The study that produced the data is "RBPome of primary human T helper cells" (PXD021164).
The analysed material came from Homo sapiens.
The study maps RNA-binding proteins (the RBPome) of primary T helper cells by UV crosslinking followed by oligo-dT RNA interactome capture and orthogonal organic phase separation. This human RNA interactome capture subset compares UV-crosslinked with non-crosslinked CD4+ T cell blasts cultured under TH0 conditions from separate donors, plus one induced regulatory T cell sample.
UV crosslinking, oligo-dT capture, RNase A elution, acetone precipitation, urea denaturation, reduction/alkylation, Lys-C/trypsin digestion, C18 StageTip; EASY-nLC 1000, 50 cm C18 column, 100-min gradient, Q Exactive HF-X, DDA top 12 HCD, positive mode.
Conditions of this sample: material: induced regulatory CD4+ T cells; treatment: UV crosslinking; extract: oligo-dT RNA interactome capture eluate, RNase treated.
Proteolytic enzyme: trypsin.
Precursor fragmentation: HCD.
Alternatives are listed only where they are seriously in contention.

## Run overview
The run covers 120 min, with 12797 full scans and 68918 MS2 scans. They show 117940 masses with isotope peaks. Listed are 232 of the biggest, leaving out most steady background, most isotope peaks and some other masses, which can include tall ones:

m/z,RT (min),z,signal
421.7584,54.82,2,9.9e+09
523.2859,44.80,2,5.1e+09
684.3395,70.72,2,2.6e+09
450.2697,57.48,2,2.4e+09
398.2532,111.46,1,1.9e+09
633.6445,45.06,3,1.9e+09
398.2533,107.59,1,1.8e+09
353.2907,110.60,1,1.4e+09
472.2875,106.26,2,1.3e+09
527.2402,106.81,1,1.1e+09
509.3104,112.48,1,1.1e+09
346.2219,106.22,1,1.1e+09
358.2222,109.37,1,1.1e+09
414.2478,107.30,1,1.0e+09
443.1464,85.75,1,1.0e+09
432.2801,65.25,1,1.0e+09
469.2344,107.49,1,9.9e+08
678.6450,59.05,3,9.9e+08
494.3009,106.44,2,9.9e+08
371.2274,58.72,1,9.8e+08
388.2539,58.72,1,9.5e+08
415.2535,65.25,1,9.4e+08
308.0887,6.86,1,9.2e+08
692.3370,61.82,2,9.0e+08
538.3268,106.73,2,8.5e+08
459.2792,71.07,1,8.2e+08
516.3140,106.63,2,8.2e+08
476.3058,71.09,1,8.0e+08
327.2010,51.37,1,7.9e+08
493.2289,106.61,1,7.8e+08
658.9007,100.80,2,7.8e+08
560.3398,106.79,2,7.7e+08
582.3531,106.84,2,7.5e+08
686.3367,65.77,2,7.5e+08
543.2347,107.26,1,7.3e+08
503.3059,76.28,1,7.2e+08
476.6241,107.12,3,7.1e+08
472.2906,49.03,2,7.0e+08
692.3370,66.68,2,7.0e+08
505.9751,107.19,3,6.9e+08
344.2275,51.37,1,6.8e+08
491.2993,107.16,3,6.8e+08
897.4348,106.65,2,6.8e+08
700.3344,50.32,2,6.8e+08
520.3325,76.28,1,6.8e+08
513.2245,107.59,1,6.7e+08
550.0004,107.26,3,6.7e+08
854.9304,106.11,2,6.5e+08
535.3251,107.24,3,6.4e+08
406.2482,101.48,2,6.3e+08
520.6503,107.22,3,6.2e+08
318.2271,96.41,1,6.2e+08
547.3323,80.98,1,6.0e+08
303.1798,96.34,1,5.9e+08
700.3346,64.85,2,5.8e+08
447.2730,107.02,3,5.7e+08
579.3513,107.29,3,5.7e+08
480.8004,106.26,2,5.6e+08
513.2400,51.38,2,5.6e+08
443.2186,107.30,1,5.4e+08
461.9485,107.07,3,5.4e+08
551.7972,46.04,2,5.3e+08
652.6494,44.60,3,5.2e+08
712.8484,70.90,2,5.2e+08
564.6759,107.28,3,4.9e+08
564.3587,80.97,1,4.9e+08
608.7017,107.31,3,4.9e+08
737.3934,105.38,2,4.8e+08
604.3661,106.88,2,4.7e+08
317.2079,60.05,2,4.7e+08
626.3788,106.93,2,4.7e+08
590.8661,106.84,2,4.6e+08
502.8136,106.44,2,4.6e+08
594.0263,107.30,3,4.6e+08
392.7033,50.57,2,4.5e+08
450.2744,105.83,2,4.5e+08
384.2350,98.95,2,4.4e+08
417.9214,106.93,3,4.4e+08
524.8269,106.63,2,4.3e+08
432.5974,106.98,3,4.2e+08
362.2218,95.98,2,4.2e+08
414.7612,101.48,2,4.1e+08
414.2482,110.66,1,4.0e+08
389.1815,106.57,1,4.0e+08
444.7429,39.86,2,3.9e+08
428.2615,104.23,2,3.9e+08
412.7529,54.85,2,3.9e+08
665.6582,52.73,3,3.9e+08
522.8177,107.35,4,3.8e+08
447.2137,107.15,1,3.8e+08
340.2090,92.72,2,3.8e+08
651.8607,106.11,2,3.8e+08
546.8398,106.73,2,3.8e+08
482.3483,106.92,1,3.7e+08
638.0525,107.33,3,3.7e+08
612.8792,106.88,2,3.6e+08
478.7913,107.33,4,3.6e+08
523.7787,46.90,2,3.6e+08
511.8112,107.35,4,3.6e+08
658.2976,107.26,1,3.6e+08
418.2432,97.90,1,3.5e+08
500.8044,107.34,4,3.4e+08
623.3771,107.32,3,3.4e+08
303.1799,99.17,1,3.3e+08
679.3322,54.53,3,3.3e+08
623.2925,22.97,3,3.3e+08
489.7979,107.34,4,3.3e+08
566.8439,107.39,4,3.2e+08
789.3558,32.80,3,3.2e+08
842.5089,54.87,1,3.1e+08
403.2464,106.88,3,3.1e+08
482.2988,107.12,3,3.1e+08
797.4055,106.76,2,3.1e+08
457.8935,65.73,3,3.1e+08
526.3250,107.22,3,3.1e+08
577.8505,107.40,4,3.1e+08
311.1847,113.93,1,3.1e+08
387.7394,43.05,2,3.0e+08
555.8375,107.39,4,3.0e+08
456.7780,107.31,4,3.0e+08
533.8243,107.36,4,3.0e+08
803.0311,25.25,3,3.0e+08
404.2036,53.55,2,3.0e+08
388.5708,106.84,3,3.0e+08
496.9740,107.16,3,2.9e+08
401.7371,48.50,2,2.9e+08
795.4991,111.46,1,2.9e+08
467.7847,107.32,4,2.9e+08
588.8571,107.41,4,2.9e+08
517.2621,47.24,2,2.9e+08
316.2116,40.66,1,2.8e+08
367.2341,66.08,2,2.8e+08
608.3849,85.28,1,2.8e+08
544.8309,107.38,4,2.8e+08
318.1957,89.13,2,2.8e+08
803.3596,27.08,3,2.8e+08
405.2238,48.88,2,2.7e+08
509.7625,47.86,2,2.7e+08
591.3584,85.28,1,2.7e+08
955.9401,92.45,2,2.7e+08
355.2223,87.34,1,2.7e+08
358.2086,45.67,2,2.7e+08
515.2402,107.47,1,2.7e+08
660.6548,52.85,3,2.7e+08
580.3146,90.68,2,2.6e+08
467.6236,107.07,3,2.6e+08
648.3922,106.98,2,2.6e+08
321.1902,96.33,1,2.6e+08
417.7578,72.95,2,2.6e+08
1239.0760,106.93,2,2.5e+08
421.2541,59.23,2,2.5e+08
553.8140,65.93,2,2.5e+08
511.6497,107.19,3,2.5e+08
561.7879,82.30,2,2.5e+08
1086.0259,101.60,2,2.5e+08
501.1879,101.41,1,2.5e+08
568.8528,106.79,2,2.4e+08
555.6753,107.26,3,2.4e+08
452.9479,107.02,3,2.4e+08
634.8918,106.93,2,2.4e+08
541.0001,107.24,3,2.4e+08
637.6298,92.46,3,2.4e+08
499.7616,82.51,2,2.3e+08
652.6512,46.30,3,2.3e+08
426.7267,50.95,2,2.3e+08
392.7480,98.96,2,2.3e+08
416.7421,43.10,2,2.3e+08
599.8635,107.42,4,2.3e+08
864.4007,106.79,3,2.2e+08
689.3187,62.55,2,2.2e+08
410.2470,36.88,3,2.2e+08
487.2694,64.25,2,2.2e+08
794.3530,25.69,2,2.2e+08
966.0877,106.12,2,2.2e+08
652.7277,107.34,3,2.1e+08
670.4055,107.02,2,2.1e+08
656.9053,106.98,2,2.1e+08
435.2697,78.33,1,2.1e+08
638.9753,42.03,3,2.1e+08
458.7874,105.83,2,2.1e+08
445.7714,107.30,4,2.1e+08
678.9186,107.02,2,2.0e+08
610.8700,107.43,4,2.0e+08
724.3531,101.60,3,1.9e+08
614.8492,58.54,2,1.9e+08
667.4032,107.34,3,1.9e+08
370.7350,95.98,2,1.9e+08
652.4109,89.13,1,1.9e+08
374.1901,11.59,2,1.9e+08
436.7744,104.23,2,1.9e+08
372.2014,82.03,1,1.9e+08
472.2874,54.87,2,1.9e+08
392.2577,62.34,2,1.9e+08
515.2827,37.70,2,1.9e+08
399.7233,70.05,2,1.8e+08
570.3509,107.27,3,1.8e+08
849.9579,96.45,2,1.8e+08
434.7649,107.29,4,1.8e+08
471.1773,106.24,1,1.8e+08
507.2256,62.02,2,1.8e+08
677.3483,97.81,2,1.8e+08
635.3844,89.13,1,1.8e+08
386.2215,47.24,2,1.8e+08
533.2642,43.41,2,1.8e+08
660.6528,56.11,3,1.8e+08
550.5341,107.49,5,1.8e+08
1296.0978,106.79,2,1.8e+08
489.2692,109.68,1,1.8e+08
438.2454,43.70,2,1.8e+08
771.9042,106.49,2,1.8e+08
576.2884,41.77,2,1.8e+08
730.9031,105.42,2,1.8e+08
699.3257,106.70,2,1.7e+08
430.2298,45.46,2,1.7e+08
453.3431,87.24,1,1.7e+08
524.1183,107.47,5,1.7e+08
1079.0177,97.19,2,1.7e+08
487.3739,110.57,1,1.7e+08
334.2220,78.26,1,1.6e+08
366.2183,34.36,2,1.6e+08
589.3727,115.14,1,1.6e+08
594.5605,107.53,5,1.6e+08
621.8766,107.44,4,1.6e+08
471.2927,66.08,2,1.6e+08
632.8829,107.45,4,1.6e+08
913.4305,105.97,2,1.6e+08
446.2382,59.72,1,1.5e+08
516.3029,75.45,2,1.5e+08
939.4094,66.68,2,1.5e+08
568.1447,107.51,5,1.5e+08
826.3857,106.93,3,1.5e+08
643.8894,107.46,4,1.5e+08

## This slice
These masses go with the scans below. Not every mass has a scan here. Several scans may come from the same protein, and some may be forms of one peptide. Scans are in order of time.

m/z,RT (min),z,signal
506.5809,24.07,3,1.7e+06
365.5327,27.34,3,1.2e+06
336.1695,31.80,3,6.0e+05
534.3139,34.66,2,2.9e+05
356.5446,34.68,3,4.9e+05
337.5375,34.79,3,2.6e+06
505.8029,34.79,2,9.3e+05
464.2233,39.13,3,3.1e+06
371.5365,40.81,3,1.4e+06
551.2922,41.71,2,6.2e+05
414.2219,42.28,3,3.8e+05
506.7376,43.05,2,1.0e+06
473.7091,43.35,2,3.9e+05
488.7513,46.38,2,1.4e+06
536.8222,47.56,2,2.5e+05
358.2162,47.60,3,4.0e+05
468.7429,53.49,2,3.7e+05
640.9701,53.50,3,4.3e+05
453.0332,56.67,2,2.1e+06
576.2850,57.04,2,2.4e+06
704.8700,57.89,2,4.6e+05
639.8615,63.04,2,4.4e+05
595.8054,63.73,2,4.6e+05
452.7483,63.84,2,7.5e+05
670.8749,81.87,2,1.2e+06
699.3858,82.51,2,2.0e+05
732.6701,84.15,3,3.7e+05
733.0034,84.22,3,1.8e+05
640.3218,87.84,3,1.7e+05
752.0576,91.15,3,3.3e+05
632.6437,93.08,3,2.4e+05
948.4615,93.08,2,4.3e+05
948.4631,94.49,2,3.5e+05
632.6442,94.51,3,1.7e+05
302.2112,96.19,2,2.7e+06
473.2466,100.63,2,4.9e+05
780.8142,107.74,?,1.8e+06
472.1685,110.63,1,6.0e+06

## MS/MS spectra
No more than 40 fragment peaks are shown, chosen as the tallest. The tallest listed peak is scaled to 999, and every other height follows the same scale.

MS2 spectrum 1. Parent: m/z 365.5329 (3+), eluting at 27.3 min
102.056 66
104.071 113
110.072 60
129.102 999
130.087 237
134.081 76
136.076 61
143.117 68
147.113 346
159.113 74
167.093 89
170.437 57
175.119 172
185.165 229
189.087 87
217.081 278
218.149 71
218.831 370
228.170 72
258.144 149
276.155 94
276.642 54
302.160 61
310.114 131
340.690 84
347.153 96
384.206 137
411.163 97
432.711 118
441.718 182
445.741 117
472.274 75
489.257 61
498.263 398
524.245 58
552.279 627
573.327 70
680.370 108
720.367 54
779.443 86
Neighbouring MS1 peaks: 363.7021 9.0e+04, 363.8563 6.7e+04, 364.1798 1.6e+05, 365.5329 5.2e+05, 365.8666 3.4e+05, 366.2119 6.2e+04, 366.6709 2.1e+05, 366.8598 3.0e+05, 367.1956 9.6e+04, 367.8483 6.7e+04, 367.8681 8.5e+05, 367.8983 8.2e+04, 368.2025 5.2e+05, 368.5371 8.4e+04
Assignment: VIDH(+57.02)TPVEK (medium)
Peaks accounted for:
E immonium 102.06
H immonium 110.07
y1-H2O 129.10
y1-NH3 130.09
y1 147.11
a2 185.17
y2-H2O 258.14
y2 276.16
y6++ 384.21
internal DH(+57.02)T 411.16
y7-H2O++ 432.71
y7++ 441.72
y4 472.27
y8-H2O++ 489.26
y8++ 498.26
internal IDH(+57.02)T 524.25
y5 573.33
b6 720.37

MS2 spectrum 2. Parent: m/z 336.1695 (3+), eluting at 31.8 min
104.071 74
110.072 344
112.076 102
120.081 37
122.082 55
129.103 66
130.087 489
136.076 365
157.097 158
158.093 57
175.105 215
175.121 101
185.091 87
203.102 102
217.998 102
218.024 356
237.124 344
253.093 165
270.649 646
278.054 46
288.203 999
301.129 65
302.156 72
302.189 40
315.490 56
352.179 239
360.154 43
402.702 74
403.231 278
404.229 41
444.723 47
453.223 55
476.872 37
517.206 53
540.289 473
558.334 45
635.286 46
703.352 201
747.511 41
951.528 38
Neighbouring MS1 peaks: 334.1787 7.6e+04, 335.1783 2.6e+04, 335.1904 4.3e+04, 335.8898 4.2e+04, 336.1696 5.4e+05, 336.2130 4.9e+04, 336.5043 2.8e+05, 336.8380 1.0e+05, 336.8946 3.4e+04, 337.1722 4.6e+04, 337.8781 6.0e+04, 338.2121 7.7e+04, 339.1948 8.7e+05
Assignment: TTTYHDLR (high)
Peaks accounted for:
H immonium 110.07
Y immonium 136.08
y1-NH3 158.09
a2 175.11
y1 175.12
b2-H2O 185.09
b2 203.10
internal HD 253.09
y4++ 270.65
y2 288.20
internal YH 301.13
y5++ 352.18
b6++ 360.15
y6++ 402.70
y3 403.23
y7++ 453.22
internal TYHD 517.21
y4 540.29
y5 703.35

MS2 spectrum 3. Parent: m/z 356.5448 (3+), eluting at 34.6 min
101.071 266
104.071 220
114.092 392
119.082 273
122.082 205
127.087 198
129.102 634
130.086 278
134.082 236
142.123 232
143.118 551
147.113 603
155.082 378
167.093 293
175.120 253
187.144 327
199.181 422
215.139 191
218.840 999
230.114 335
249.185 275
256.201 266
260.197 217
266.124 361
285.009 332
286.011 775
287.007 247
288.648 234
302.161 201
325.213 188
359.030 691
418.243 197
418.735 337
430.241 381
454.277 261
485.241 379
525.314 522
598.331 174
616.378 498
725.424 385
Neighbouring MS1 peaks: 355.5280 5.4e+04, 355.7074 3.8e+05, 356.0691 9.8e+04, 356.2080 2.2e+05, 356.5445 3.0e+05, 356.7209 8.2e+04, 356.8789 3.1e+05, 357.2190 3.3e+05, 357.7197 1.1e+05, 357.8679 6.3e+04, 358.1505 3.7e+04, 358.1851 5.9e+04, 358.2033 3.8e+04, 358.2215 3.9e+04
Assignment: LTQTVAH(+57.02)LK (fairly high)
Peaks accounted for:
Q immonium 101.07
y1-H2O 129.10
y1-NH3 130.09
y1 147.11
a2 187.14
b2 215.14
y2 260.20
y7-H2O++ 418.24
y7-NH3++ 418.74
y3 454.28
y4 525.31
y6 725.42

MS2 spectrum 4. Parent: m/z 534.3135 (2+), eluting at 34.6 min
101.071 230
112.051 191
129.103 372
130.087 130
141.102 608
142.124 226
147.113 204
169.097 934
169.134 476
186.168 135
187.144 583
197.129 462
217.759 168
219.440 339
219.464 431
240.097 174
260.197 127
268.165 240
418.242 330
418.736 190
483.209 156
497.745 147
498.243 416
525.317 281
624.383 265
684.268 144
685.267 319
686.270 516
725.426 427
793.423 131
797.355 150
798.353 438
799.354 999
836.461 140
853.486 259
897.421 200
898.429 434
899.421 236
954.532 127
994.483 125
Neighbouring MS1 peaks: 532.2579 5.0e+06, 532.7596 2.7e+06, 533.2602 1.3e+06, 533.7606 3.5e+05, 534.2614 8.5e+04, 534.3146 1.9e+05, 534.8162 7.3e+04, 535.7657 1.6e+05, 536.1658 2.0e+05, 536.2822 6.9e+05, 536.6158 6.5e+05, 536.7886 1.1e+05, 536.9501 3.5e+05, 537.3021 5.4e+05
Same neutral mass as scan 3, in a different charge state and at about the same time. Recurring here: that scan's y1, y2, y4 and y6.
Assignment: LTQTVAH(+57.02)LK (medium)
Peaks accounted for:
Q immonium 101.07
y1-H2O 129.10
y1-NH3 130.09
y1 147.11
a2 187.14
b2-H2O 197.13
y2 260.20
y7-H2O++ 418.24
y7-NH3++ 418.74
y4 525.32
y5 624.38
y6 725.43
y7-NH3 836.46
y7 853.49
y8 954.53

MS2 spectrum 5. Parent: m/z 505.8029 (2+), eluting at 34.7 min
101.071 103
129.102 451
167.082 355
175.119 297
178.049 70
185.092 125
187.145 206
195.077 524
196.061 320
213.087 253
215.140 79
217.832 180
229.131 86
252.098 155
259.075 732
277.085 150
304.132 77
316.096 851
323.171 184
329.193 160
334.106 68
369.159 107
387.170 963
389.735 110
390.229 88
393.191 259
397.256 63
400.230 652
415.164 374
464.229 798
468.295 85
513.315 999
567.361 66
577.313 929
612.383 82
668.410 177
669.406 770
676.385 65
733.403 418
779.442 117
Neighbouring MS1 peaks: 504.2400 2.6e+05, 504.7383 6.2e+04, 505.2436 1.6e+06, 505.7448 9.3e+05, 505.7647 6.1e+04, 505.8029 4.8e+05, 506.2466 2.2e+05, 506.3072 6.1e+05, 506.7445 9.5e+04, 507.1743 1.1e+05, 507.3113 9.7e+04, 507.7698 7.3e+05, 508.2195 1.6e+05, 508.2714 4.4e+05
Compared with scan 3, this peptide measures about 57.02 Da lighter. The peaks in common include scan 3's b2. Moved by the same mass: that scan's y3 to 397.26, y4 to 468.30, y6 to 668.41.
Assignment: LTQTVAHLK (fairly high)
Peaks accounted for:
Q immonium 101.07
y1-H2O 129.10
a2 187.15
b2 215.14
y7-H2O++ 389.74
y7-NH3++ 390.23
y3 397.26
y4 468.30
y5 567.36
y6 668.41
b7-H2O 733.40
y7-NH3 779.44
Likely interfering peptide: EM(+15.99)GVIAAM(+15.99)R (2+), giving y1 175.12, b2 277.09, b3 334.11, y3 393.19, y4 464.23, y5 577.31, y6 676.39

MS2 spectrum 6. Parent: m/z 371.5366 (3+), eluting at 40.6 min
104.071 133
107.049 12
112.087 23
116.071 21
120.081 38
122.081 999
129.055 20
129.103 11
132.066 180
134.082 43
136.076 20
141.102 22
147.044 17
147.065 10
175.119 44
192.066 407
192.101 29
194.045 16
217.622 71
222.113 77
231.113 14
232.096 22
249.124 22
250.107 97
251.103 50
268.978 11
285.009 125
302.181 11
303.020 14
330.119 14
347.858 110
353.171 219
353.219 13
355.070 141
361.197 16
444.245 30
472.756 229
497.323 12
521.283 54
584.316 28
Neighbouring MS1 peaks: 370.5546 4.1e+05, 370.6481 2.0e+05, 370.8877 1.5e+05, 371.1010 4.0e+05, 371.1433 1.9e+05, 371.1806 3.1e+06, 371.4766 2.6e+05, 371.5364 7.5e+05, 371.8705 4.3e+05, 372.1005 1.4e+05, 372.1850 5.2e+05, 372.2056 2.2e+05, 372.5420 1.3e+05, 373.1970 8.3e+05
Assignment: APGFRPPSQR (fairly high)
Peaks accounted for:
R-NH3 immonium 112.09
F immonium 120.08
a2 141.10
y1 175.12
y9+++ 347.86
y7++ 444.25
y8++ 472.76
y9++ 521.28
y5 584.32

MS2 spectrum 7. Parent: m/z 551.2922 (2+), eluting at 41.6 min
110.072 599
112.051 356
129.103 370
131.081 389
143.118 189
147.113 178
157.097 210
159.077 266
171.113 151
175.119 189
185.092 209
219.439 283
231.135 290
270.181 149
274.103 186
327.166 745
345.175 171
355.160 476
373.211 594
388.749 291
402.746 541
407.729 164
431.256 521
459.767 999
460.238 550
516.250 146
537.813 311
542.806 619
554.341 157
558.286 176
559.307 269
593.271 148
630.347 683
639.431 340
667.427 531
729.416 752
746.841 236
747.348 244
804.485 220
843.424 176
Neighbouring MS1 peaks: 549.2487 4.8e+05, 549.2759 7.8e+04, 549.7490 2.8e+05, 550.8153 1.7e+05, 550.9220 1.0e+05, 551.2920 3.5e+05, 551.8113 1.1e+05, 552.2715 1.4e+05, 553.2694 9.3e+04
Assignment: ESGVVAVSPEK (high)
Peaks accounted for:
y1-H2O 129.10
y1 147.11
internal VVA 270.18
b3 274.10
b4-H2O 355.16
y3 373.21
y4 460.24
y5 559.31
y6 630.35
y7 729.42

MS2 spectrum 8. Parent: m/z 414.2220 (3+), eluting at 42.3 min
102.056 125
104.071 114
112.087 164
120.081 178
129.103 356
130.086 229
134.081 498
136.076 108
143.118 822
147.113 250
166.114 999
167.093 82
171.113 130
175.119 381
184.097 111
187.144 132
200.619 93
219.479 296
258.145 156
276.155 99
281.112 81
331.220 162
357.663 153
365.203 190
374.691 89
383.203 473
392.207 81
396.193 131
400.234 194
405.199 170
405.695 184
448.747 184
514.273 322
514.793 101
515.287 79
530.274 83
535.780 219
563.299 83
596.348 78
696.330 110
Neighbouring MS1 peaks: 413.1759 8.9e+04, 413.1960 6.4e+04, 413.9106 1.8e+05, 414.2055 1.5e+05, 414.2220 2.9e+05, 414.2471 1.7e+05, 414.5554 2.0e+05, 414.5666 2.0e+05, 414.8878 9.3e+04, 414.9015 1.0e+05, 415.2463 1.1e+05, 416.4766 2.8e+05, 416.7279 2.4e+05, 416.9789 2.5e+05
Assignment: GLSSH(+57.02)VEVVEK (low); GLSSHVE(+57.02)VVEK (very low)
Peaks accounted for (best match):
E immonium 102.06
y1-H2O 129.10
y1-NH3 130.09
a2 143.12
y1 147.11
b2 171.11
b3 258.15
y2 276.16
y7++ 448.75
y9++ 535.78

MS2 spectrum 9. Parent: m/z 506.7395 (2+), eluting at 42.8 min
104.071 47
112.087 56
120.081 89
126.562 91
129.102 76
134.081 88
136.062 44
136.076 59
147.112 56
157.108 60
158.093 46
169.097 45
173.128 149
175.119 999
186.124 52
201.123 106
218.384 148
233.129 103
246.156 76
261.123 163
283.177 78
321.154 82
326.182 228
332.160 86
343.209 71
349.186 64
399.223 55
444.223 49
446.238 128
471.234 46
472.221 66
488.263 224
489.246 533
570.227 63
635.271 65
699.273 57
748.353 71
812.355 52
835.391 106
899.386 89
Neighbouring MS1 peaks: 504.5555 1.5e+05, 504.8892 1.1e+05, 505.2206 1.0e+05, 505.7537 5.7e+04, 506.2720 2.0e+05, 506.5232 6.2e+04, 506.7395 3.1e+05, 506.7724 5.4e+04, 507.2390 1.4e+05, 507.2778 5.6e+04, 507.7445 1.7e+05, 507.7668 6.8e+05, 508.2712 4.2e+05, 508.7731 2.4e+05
Assignment: ISLEM(+15.99)M(+15.99)EK (fairly high)
Peaks accounted for:
y1-H2O 129.10
y1 147.11
a2 173.13
b2 201.12
y4 570.23
y5-CH4SO 635.27
y5 699.27
y6-CH4SO 748.35
y6 812.36
y7-CH4SO 835.39
y7 899.39

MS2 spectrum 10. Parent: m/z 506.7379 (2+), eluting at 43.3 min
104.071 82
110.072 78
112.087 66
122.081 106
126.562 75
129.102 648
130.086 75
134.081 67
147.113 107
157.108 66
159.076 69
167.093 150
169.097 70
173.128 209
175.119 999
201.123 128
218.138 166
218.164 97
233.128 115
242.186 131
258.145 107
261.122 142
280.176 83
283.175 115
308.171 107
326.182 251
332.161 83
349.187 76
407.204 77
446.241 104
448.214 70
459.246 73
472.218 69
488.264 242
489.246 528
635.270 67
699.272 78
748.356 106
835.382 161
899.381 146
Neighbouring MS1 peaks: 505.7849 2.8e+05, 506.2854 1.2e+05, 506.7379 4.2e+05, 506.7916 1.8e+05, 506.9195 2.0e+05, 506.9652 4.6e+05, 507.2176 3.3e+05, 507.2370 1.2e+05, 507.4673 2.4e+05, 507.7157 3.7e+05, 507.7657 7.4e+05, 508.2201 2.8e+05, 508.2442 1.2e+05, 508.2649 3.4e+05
Assignment: ISLEM(+31.99)MEK (very low); ISLEMM(+31.99)EK (very low)
Peaks accounted for (best match):
y1-H2O 129.10
y1-NH3 130.09
y1 147.11
a2 173.13
b2 201.12
y2-H2O 258.15
y3 407.20
y5 699.27
y7 899.38

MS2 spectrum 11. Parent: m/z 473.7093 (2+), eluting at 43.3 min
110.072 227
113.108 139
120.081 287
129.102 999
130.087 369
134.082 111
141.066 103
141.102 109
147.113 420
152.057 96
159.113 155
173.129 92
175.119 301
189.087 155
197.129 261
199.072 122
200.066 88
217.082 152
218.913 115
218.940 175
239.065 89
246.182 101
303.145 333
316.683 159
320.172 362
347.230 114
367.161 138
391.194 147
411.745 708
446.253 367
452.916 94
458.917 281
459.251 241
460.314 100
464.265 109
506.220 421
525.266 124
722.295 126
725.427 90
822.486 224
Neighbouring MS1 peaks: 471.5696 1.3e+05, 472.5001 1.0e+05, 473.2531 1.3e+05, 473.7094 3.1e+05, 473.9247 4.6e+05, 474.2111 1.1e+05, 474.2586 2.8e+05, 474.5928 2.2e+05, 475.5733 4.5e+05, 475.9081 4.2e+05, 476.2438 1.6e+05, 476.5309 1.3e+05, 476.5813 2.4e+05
Assignment: (-17.03)-QISEDSER (fairly high)
Peaks accounted for:
y1 175.12
a2 197.13
y3 391.19
y4 506.22
y6 722.30

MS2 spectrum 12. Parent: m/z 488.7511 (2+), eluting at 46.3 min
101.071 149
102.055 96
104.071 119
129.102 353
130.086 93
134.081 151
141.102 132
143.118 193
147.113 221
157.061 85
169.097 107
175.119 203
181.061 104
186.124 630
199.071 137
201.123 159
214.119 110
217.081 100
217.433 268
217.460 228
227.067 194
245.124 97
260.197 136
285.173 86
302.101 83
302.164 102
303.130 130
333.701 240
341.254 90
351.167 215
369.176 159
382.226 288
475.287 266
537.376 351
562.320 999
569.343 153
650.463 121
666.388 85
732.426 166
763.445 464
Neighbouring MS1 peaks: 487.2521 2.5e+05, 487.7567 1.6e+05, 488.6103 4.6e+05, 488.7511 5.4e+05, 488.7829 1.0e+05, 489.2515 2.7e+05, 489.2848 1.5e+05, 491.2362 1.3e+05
Assignment: EDGLSSQLK (high)
Peaks accounted for:
Q immonium 101.07
a1 102.06
y1-H2O 129.10
y1-NH3 130.09
y1 147.11
a2 217.08
b2-H2O 227.07
y2 260.20
b3 302.10
internal SSQ 303.13
y4 475.29
y5 562.32
y7 732.43

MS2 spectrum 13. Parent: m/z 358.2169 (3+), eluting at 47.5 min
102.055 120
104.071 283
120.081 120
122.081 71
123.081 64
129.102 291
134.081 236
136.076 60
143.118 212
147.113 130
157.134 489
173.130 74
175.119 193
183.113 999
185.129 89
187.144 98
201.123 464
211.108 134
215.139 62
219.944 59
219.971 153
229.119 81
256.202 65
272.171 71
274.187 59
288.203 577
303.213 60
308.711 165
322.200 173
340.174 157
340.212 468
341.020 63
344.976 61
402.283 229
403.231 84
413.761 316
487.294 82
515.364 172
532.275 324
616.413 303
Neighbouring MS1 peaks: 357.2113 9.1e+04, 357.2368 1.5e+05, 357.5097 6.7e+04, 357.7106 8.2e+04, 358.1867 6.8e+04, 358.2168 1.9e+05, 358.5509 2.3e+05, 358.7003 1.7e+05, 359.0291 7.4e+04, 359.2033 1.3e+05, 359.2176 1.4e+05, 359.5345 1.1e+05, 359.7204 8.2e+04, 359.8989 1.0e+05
Assignment: EVEVTLVRK (high)
Peaks accounted for:
a1 102.06
y1-H2O 129.10
y1 147.11
a2 201.12
b2-H2O 211.11
b2 229.12
y2 303.21
y5++ 308.71
y3 402.28
y7-H2O++ 413.76
y4 515.36
y5 616.41

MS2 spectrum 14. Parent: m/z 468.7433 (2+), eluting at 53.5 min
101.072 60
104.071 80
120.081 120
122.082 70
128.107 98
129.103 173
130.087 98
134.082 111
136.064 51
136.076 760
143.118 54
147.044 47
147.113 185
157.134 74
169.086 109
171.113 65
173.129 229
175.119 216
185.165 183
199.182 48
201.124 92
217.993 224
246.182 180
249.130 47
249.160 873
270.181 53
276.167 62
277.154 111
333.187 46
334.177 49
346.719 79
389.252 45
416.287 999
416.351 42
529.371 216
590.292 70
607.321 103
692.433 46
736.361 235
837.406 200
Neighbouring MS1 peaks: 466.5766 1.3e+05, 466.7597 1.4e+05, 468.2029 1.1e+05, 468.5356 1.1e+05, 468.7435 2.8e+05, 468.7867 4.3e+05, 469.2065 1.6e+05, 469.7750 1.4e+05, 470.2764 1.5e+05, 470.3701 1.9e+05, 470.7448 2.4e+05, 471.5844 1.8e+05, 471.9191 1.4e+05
Assignment: VTEW(+31.99)ITR (fairly high)
Peaks accounted for:
a2 173.13
y1 175.12
b2 201.12
y2 276.17
y3 389.25
y4-NH3 590.29
y4 607.32
y5 736.36
y6 837.41

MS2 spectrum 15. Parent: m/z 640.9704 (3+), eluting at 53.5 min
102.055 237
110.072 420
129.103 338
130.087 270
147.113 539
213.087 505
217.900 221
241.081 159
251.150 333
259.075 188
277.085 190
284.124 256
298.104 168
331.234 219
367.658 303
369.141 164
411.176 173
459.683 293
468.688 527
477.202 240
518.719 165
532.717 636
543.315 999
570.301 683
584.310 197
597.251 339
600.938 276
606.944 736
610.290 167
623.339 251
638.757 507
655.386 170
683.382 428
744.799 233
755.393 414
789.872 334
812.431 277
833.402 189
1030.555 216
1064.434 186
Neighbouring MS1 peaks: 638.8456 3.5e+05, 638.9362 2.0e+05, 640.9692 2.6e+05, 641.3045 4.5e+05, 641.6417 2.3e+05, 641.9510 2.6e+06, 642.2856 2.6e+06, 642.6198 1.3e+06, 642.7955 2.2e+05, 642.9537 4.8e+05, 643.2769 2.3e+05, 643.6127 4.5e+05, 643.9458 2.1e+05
Assignment: (+57.02)-RGDALIEM(+15.99)ESEQDVQK (very low); RGD(+57.02)ALIEM(+15.99)ESEQDVQK (very low)
Peaks accounted for (best match):
E immonium 102.06
y1-H2O 129.10
y1-NH3 130.09
y1 147.11
b5 570.30
a6 655.39
b6 683.38
b7 812.43
y7 833.40

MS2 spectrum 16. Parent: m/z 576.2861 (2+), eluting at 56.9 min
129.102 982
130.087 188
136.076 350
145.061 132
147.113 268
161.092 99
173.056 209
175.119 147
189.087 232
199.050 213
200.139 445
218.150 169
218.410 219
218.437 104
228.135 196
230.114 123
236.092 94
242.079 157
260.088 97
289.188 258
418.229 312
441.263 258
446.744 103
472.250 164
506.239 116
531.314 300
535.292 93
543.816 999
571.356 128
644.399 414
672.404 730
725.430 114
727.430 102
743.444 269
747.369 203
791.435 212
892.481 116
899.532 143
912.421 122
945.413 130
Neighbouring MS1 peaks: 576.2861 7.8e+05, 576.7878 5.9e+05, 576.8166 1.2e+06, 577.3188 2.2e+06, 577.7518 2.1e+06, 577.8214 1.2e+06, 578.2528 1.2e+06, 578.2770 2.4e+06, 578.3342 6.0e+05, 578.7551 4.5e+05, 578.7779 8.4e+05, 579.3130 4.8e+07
Assignment: DGSTM(+15.99)LIEAAK (high)
Peaks accounted for:
y1-H2O 129.10
y1-NH3 130.09
a2 145.06
y1 147.11
b2 173.06
y2-H2O 200.14
y2 218.15
b3-H2O 242.08
b3 260.09
y3 289.19
y4 418.23
y8++ 446.74
y5 531.31
y6 644.40
y7 791.44
y8 892.48

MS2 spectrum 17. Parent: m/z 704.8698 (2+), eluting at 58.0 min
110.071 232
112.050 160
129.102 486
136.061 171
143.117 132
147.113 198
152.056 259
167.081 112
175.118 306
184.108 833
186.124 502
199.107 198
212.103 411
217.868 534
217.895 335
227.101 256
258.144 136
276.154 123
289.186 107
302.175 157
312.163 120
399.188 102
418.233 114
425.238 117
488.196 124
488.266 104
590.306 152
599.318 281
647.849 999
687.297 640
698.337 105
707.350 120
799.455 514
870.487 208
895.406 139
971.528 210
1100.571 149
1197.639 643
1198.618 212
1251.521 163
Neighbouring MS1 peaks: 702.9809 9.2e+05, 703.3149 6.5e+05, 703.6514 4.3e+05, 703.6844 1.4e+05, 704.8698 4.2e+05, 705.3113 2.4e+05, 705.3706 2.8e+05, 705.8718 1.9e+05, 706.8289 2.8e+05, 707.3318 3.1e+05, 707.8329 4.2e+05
Assignment: NPPETAPVEVVEK (high)
Peaks accounted for:
y1-H2O 129.10
y1 147.11
a2 184.11
internal PE-CO 199.11
b2 212.10
internal PE 227.10
y2-H2O 258.14
y2 276.15
internal PETA 399.19
internal PVEV 425.24
y11-H2O++ 590.31
y11++ 599.32
y12++ 647.85
b7 707.35
y7 799.46
y8 870.49
y9 971.53
y10 1100.57
y11 1197.64

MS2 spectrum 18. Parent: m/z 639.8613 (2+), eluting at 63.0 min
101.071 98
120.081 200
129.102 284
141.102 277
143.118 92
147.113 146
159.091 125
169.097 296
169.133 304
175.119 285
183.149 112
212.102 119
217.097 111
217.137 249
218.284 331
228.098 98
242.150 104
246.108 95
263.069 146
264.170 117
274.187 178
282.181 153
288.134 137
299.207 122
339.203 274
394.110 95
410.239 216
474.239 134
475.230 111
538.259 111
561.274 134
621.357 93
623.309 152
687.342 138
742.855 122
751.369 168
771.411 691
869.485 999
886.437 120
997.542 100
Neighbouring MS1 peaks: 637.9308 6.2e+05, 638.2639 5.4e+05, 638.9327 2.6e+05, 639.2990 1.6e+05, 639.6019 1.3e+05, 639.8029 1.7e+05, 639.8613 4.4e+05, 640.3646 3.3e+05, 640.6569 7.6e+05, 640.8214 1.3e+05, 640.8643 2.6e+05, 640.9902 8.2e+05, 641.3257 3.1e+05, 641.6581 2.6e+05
Assignment: APLQPQQIEVR (high)
Peaks accounted for:
Q immonium 101.07
a2 141.10
b2 169.10
y1 175.12
b3-H2O 264.17
y2 274.19
b3 282.18
internal PLQ 339.20
b4 410.24
y7 869.49
y8 997.54
Likely interfering peptide: LMM(+15.99)DPLSGQNR (2+), giving y4 474.24, y5 561.27, y7 771.41, y8 886.44

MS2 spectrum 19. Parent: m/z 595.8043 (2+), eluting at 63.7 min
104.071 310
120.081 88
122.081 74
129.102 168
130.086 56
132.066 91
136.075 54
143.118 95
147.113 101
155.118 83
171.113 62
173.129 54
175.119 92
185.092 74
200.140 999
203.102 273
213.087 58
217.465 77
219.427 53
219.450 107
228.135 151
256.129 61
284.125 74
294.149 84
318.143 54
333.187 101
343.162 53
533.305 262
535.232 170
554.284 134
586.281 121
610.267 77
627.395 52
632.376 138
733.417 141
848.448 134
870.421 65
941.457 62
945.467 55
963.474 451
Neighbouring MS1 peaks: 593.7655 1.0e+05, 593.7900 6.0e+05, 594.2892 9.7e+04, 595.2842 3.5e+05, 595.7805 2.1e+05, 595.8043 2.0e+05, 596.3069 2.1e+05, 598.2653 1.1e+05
Assignment: (+57.02)-GLDDTVSIASR (low)
Peaks accounted for:
y1 175.12
a2 200.14
b2 228.14
y3 333.19
b3 343.16
y5 533.31
y6 632.38
y7 733.42
y8 848.45
y9-H2O 945.47
y9 963.47

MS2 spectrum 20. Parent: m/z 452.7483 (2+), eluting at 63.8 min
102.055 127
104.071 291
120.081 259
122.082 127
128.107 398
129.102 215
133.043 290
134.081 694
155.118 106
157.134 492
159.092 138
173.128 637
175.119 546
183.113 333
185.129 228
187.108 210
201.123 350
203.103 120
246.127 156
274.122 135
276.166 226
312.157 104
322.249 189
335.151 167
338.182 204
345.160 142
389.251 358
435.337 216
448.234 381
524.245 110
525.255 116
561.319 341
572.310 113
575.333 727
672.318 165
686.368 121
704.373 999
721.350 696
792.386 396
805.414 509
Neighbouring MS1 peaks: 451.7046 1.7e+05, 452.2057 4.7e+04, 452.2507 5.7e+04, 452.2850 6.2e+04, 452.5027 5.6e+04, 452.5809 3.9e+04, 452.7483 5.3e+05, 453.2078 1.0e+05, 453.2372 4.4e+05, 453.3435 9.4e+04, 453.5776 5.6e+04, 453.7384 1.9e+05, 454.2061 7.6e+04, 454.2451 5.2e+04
Compared with scan 14, the neutral mass is about 31.99 Da lighter. The peaks in common include scan 14's b2, y1, y2 and y3. Moved by the same mass: that scan's y4 to 575.33, y5 to 704.37, y6 to 805.41.
Assignment: VTEWITR (high)
Peaks accounted for:
E immonium 102.06
W immonium 159.09
a2 173.13
y1 175.12
b2-H2O 183.11
b2 201.12
y2 276.17
b3-H2O 312.16
y3 389.25
y4 575.33
y5-H2O 686.37
y5 704.37
y6 805.41
Likely interfering peptide: LAC(+57.02)LLC(+57.02)R (2+), giving b2 185.13, y2 335.15, b3 345.16, y3 448.23, y4 561.32, y5 721.35, y6 792.39

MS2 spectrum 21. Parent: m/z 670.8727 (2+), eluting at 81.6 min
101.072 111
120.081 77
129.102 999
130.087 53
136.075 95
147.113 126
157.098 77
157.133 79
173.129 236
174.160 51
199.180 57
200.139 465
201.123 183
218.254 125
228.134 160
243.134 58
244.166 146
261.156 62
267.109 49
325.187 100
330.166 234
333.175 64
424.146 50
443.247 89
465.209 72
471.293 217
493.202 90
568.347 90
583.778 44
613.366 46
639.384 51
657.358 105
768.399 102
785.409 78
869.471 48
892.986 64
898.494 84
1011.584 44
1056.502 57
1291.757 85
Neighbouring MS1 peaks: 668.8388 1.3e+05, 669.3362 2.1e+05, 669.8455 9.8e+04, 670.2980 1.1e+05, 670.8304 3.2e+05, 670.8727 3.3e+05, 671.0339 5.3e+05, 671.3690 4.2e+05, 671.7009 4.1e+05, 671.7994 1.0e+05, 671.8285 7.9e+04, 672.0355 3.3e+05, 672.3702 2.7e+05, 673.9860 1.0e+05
Assignment: SLELIQGEPLNK (high)
Peaks accounted for:
Q immonium 101.07
y1-H2O 129.10
y1-NH3 130.09
y1 147.11
a2 173.13
b2 201.12
y2 261.16
internal PLN 325.19
b3 330.17
b4 443.25
y4 471.29
y6 657.36
y7 785.41
y8 898.49
y9 1011.58

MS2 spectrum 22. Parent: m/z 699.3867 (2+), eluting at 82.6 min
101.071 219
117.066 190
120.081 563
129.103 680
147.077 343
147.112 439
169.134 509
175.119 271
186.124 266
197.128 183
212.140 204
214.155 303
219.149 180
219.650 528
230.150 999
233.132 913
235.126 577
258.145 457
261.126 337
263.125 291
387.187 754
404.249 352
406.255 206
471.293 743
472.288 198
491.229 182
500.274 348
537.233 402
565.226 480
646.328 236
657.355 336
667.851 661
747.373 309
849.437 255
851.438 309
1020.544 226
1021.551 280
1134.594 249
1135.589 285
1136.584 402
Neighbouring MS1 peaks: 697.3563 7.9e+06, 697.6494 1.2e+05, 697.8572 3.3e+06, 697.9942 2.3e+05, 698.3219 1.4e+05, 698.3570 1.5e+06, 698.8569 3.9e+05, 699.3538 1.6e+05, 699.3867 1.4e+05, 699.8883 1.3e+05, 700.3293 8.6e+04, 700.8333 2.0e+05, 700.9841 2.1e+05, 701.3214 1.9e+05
Against scan 21, this peptide measures about 57.03 Da heavier. Shared peaks include that scan's y1, y4 and y6. Shifted by that mass: scan 21's b2 to 258.15, b3 to 387.19, b4 to 500.27.
Assignment: (+57.02)-SLELIQGEPLNK (medium)
Peaks accounted for:
Q immonium 101.07
a1 117.07
y1-H2O 129.10
y1 147.11
a2 230.15
b2 258.15
b3 387.19
y4 471.29
b4 500.27
y6 657.36

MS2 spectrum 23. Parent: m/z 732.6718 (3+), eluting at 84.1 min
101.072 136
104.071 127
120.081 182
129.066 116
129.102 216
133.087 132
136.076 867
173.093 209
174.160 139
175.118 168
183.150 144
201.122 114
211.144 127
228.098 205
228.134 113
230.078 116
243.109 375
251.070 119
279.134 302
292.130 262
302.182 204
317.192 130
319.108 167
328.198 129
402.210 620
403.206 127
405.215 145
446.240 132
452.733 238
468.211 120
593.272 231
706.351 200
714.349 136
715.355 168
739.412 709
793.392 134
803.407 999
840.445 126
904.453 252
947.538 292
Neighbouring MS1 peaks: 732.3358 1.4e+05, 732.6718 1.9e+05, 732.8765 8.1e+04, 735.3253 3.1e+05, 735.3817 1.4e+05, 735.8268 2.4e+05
Assignment: GANLEEVNDEGYTPLM(+15.99)EAAR selected as M+1 (fairly high)
Peaks accounted for:
a2 101.07
b2 129.07
Y immonium 136.08
y1 175.12
internal PL-CO 183.15
internal PL 211.14
internal NL 228.13
internal ND 230.08
b3 243.11
y3 317.19
y7++ 402.21
y4 446.24
y8++ 452.73
b5-NH3 468.21
y5 593.27
y6 706.35
y7-CH4SO 739.41
y7 803.41
y8 904.45

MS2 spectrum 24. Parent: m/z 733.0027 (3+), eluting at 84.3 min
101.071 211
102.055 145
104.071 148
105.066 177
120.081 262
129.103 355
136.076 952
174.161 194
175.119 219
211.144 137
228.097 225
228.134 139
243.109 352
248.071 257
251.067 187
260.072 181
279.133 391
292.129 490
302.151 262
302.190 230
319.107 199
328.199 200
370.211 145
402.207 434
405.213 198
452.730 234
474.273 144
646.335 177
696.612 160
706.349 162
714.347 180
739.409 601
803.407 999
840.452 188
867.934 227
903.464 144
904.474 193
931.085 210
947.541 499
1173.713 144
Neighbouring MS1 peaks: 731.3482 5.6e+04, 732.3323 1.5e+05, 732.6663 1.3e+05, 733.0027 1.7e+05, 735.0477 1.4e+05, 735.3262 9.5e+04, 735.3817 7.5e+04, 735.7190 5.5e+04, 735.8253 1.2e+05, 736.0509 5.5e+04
Assignment: GANLEEVNDEGYTPLM(+15.99)EAAR selected as M+2 (fairly high)
Peaks accounted for:
a2 101.07
E immonium 102.06
Y immonium 136.08
y1 175.12
b3 243.11
y7-CH4SO++ 370.21
y7++ 402.21
y8++ 452.73
y6 706.35
y7-CH4SO 739.41
y7 803.41
y8-CH4SO 840.45

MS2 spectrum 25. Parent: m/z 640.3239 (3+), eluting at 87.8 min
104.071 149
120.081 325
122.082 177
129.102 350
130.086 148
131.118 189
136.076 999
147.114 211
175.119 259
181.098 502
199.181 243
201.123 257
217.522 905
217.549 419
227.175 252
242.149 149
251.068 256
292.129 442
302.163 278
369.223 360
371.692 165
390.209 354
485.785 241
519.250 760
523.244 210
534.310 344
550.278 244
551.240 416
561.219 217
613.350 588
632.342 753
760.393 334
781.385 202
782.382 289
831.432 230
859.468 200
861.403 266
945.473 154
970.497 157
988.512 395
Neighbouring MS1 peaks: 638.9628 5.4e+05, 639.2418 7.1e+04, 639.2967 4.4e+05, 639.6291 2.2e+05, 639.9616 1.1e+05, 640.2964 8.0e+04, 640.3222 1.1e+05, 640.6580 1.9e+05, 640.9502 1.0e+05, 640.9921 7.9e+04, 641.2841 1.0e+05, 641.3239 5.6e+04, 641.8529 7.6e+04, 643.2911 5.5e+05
Assignment: LLLDM(+15.99)GSDINAQIETNR (high)
Peaks accounted for:
y1 175.12
a2 199.18
b2 227.18
y6-H2O++ 371.69
y3 390.21
y4 519.25
y6 760.39
y7 831.43
b8 861.40
y8 945.47

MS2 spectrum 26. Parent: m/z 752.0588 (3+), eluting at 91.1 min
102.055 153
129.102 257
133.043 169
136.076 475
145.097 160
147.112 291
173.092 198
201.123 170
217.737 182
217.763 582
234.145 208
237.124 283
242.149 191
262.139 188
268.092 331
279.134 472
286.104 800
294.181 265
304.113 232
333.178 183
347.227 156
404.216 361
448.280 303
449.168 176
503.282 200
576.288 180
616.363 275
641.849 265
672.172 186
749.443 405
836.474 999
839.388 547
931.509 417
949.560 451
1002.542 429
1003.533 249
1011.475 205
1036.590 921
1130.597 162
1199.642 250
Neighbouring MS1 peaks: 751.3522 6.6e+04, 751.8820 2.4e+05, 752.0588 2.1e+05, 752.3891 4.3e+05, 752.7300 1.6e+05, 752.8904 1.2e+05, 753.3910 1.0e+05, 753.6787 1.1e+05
Assignment: TAPPVTNNSEIQASEVLVAADK (high)
Peaks accounted for:
E immonium 102.06
y1-H2O 129.10
a2 145.10
y1 147.11
b2 173.09
a3 242.15
y2 262.14
internal PPV 294.18
y3 333.18
y4 404.22
y5 503.28
y6 616.36
y9 931.51
y10 1002.54
b10 1011.48
y11 1130.60
Likely interfering peptide: DSTYSLSSTLTLSK (2+), giving y2 234.15, b3 304.11, y3 347.23, y7 749.44, y8 836.47, y9 949.56, y10 1036.59, y11 1199.64

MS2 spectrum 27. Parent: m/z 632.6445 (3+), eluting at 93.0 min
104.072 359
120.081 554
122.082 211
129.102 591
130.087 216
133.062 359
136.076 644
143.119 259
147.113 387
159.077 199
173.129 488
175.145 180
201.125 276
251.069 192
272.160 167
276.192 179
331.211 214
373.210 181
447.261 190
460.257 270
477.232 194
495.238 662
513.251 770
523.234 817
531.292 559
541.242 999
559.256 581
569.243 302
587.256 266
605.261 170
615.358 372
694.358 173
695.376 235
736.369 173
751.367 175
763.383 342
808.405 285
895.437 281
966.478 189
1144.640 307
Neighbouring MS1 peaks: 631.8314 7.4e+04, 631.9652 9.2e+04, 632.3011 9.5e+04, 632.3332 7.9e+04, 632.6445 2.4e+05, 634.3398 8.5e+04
Assignment: TGLTPLM(+15.99)EAASGGYAEVGR (high)
Peaks accounted for:
Y immonium 136.08
b2 159.08
b3 272.16
y3 331.21
b4 373.21
y4 460.26
y5 531.29
y6 694.36
y7 751.37
y8 808.41
y9 895.44
y10 966.48

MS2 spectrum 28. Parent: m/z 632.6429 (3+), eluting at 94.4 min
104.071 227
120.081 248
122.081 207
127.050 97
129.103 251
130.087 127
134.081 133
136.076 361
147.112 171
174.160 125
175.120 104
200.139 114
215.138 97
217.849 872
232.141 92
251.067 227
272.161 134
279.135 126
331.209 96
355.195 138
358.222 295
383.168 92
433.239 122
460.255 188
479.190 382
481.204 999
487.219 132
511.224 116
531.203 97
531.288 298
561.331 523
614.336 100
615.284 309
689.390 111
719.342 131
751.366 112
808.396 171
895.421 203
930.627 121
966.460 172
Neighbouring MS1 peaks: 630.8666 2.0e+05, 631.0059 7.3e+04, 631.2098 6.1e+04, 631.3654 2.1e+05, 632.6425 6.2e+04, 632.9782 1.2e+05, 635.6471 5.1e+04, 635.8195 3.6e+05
Same precursor as scan 27. The peaks in common include that scan's b3, y3, y4, y5, y7, y8, y9 and y10.
Assignment: TGLTPLM(+15.99)EAASGGYAEVGR (high)
Peaks accounted for:
Y immonium 136.08
y1 175.12
y2 232.14
b3 272.16
y3 331.21
b4-H2O 355.20
y4 460.26
internal PLM(+15.99)E 487.22
y5 531.29
y7 751.37
y8 808.40
y9 895.42
y10 966.46

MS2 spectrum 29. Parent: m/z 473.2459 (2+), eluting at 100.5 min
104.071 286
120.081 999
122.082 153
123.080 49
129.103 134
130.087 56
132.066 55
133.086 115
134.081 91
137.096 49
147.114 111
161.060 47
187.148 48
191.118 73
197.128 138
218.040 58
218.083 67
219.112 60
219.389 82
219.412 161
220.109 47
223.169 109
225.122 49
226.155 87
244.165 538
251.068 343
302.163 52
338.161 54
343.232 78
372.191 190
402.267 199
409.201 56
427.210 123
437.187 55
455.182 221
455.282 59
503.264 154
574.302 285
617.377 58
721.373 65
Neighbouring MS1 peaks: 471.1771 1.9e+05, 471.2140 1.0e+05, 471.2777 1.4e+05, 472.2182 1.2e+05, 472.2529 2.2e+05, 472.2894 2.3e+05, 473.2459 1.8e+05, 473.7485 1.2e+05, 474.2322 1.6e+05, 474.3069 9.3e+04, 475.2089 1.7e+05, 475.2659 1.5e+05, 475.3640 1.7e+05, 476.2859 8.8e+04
Assignment: (-17.03)-QLFAC(+57.02)VPK (high)
Peaks accounted for:
F immonium 120.08
y1-H2O 129.10
y1-NH3 130.09
y1 147.11
internal FA-CO 191.12
a2 197.13
internal FA 219.11
b2 225.12
y2-H2O 226.16
y2 244.17
y3 343.23
b3 372.19
y4 503.26
y5 574.30
y6 721.37

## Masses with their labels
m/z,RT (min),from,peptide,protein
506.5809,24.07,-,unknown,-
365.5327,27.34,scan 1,VIDH(+57.02)TPVEK (uncertain),"SPEN, if the peptide is right"
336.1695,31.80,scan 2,TTTYHDLR,SPEN
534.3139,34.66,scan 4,LTQTVAH(+57.02)LK (uncertain),"ISG15, if the peptide is right"
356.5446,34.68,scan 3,LTQTVAH(+57.02)LK,ISG15
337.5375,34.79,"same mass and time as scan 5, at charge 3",LTQTVAHLK,ISG15
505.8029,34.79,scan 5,LTQTVAHLK,ISG15
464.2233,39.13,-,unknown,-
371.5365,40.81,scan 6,APGFRPPSQR,ANKHD1
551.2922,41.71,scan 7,ESGVVAVSPEK,SPEN
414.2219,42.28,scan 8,GLSSH(+57.02)VEVVEK (uncertain),"SPEN, if the peptide is right"
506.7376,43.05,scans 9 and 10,ISLEM(+15.99)M(+15.99)EK,MTHFSD
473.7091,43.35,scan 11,(-17.03)-QISEDSER,SPEN
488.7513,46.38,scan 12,EDGLSSQLK,SPEN
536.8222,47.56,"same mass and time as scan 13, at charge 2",EVEVTLVRK,SPEN
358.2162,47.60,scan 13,EVEVTLVRK,SPEN
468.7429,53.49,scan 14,VTEW(+31.99)ITR,SPEN
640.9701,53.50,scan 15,(+57.02)-RGDALIEM(+15.99)ESEQDVQK (only a guess),"GRSF1, if the peptide is right"
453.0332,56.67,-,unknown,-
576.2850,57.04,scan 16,DGSTM(+15.99)LIEAAK,ANKHD1 (or a close relative)
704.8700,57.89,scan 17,NPPETAPVEVVEK,SPEN
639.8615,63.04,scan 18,APLQPQQIEVR,SPEN
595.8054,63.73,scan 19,(+57.02)-GLDDTVSIASR (uncertain),"SPEN, if the peptide is right"
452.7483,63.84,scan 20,VTEWITR,SPEN
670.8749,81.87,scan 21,SLELIQGEPLNK,ANKHD1
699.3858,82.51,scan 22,(+57.02)-SLELIQGEPLNK (uncertain),"ANKHD1, if the peptide is right"
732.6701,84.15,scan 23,GANLEEVNDEGYTPLM(+15.99)EAAR selected as M+1,ANKHD1
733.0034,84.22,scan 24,GANLEEVNDEGYTPLM(+15.99)EAAR selected as M+2,ANKHD1
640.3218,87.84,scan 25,LLLDM(+15.99)GSDINAQIETNR,ANKHD1 (or a close relative)
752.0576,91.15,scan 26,TAPPVTNNSEIQASEVLVAADK,SPEN
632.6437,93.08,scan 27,TGLTPLM(+15.99)EAASGGYAEVGR,ANKHD1 (or a close relative)
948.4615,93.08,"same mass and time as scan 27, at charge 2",TGLTPLM(+15.99)EAASGGYAEVGR,ANKHD1 (or a close relative)
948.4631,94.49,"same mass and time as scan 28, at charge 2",TGLTPLM(+15.99)EAASGGYAEVGR,ANKHD1 (or a close relative)
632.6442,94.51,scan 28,TGLTPLM(+15.99)EAASGGYAEVGR,ANKHD1 (or a close relative)
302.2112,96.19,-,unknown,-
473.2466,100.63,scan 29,(-17.03)-QLFAC(+57.02)VPK,ANKHD1
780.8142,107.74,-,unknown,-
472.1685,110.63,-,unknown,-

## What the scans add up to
- Scans 2, 7, 11, 12, 13, 14, 17, 18, 20 and 26: 9 peptides of Msx2-interacting protein (SPEN, Q96T58). These scans cover residues 448-455, 1250-1257, 2053-2065, 2113-2123, 2130-2138, 2320-2328, 2498-2504, 2586-2607 and 3122-3132 of its 3664 residues. Scans 1, 8 and 19 may belong here too.
- Scans 6, 16, 21, 23, 24, 25, 27, 28 and 29: 7 peptides of Ankyrin repeat and KH domain-containing protein 1 (ANKHD1, Q8IWZ3). These scans cover residues 461-480, 667-677, 803-814, 1208-1224, 1256-1274, 1961-1968 and 2268-2277 of its 2542 residues. 3 of the peptides could also come from a close relative. Scan 22 may belong here too.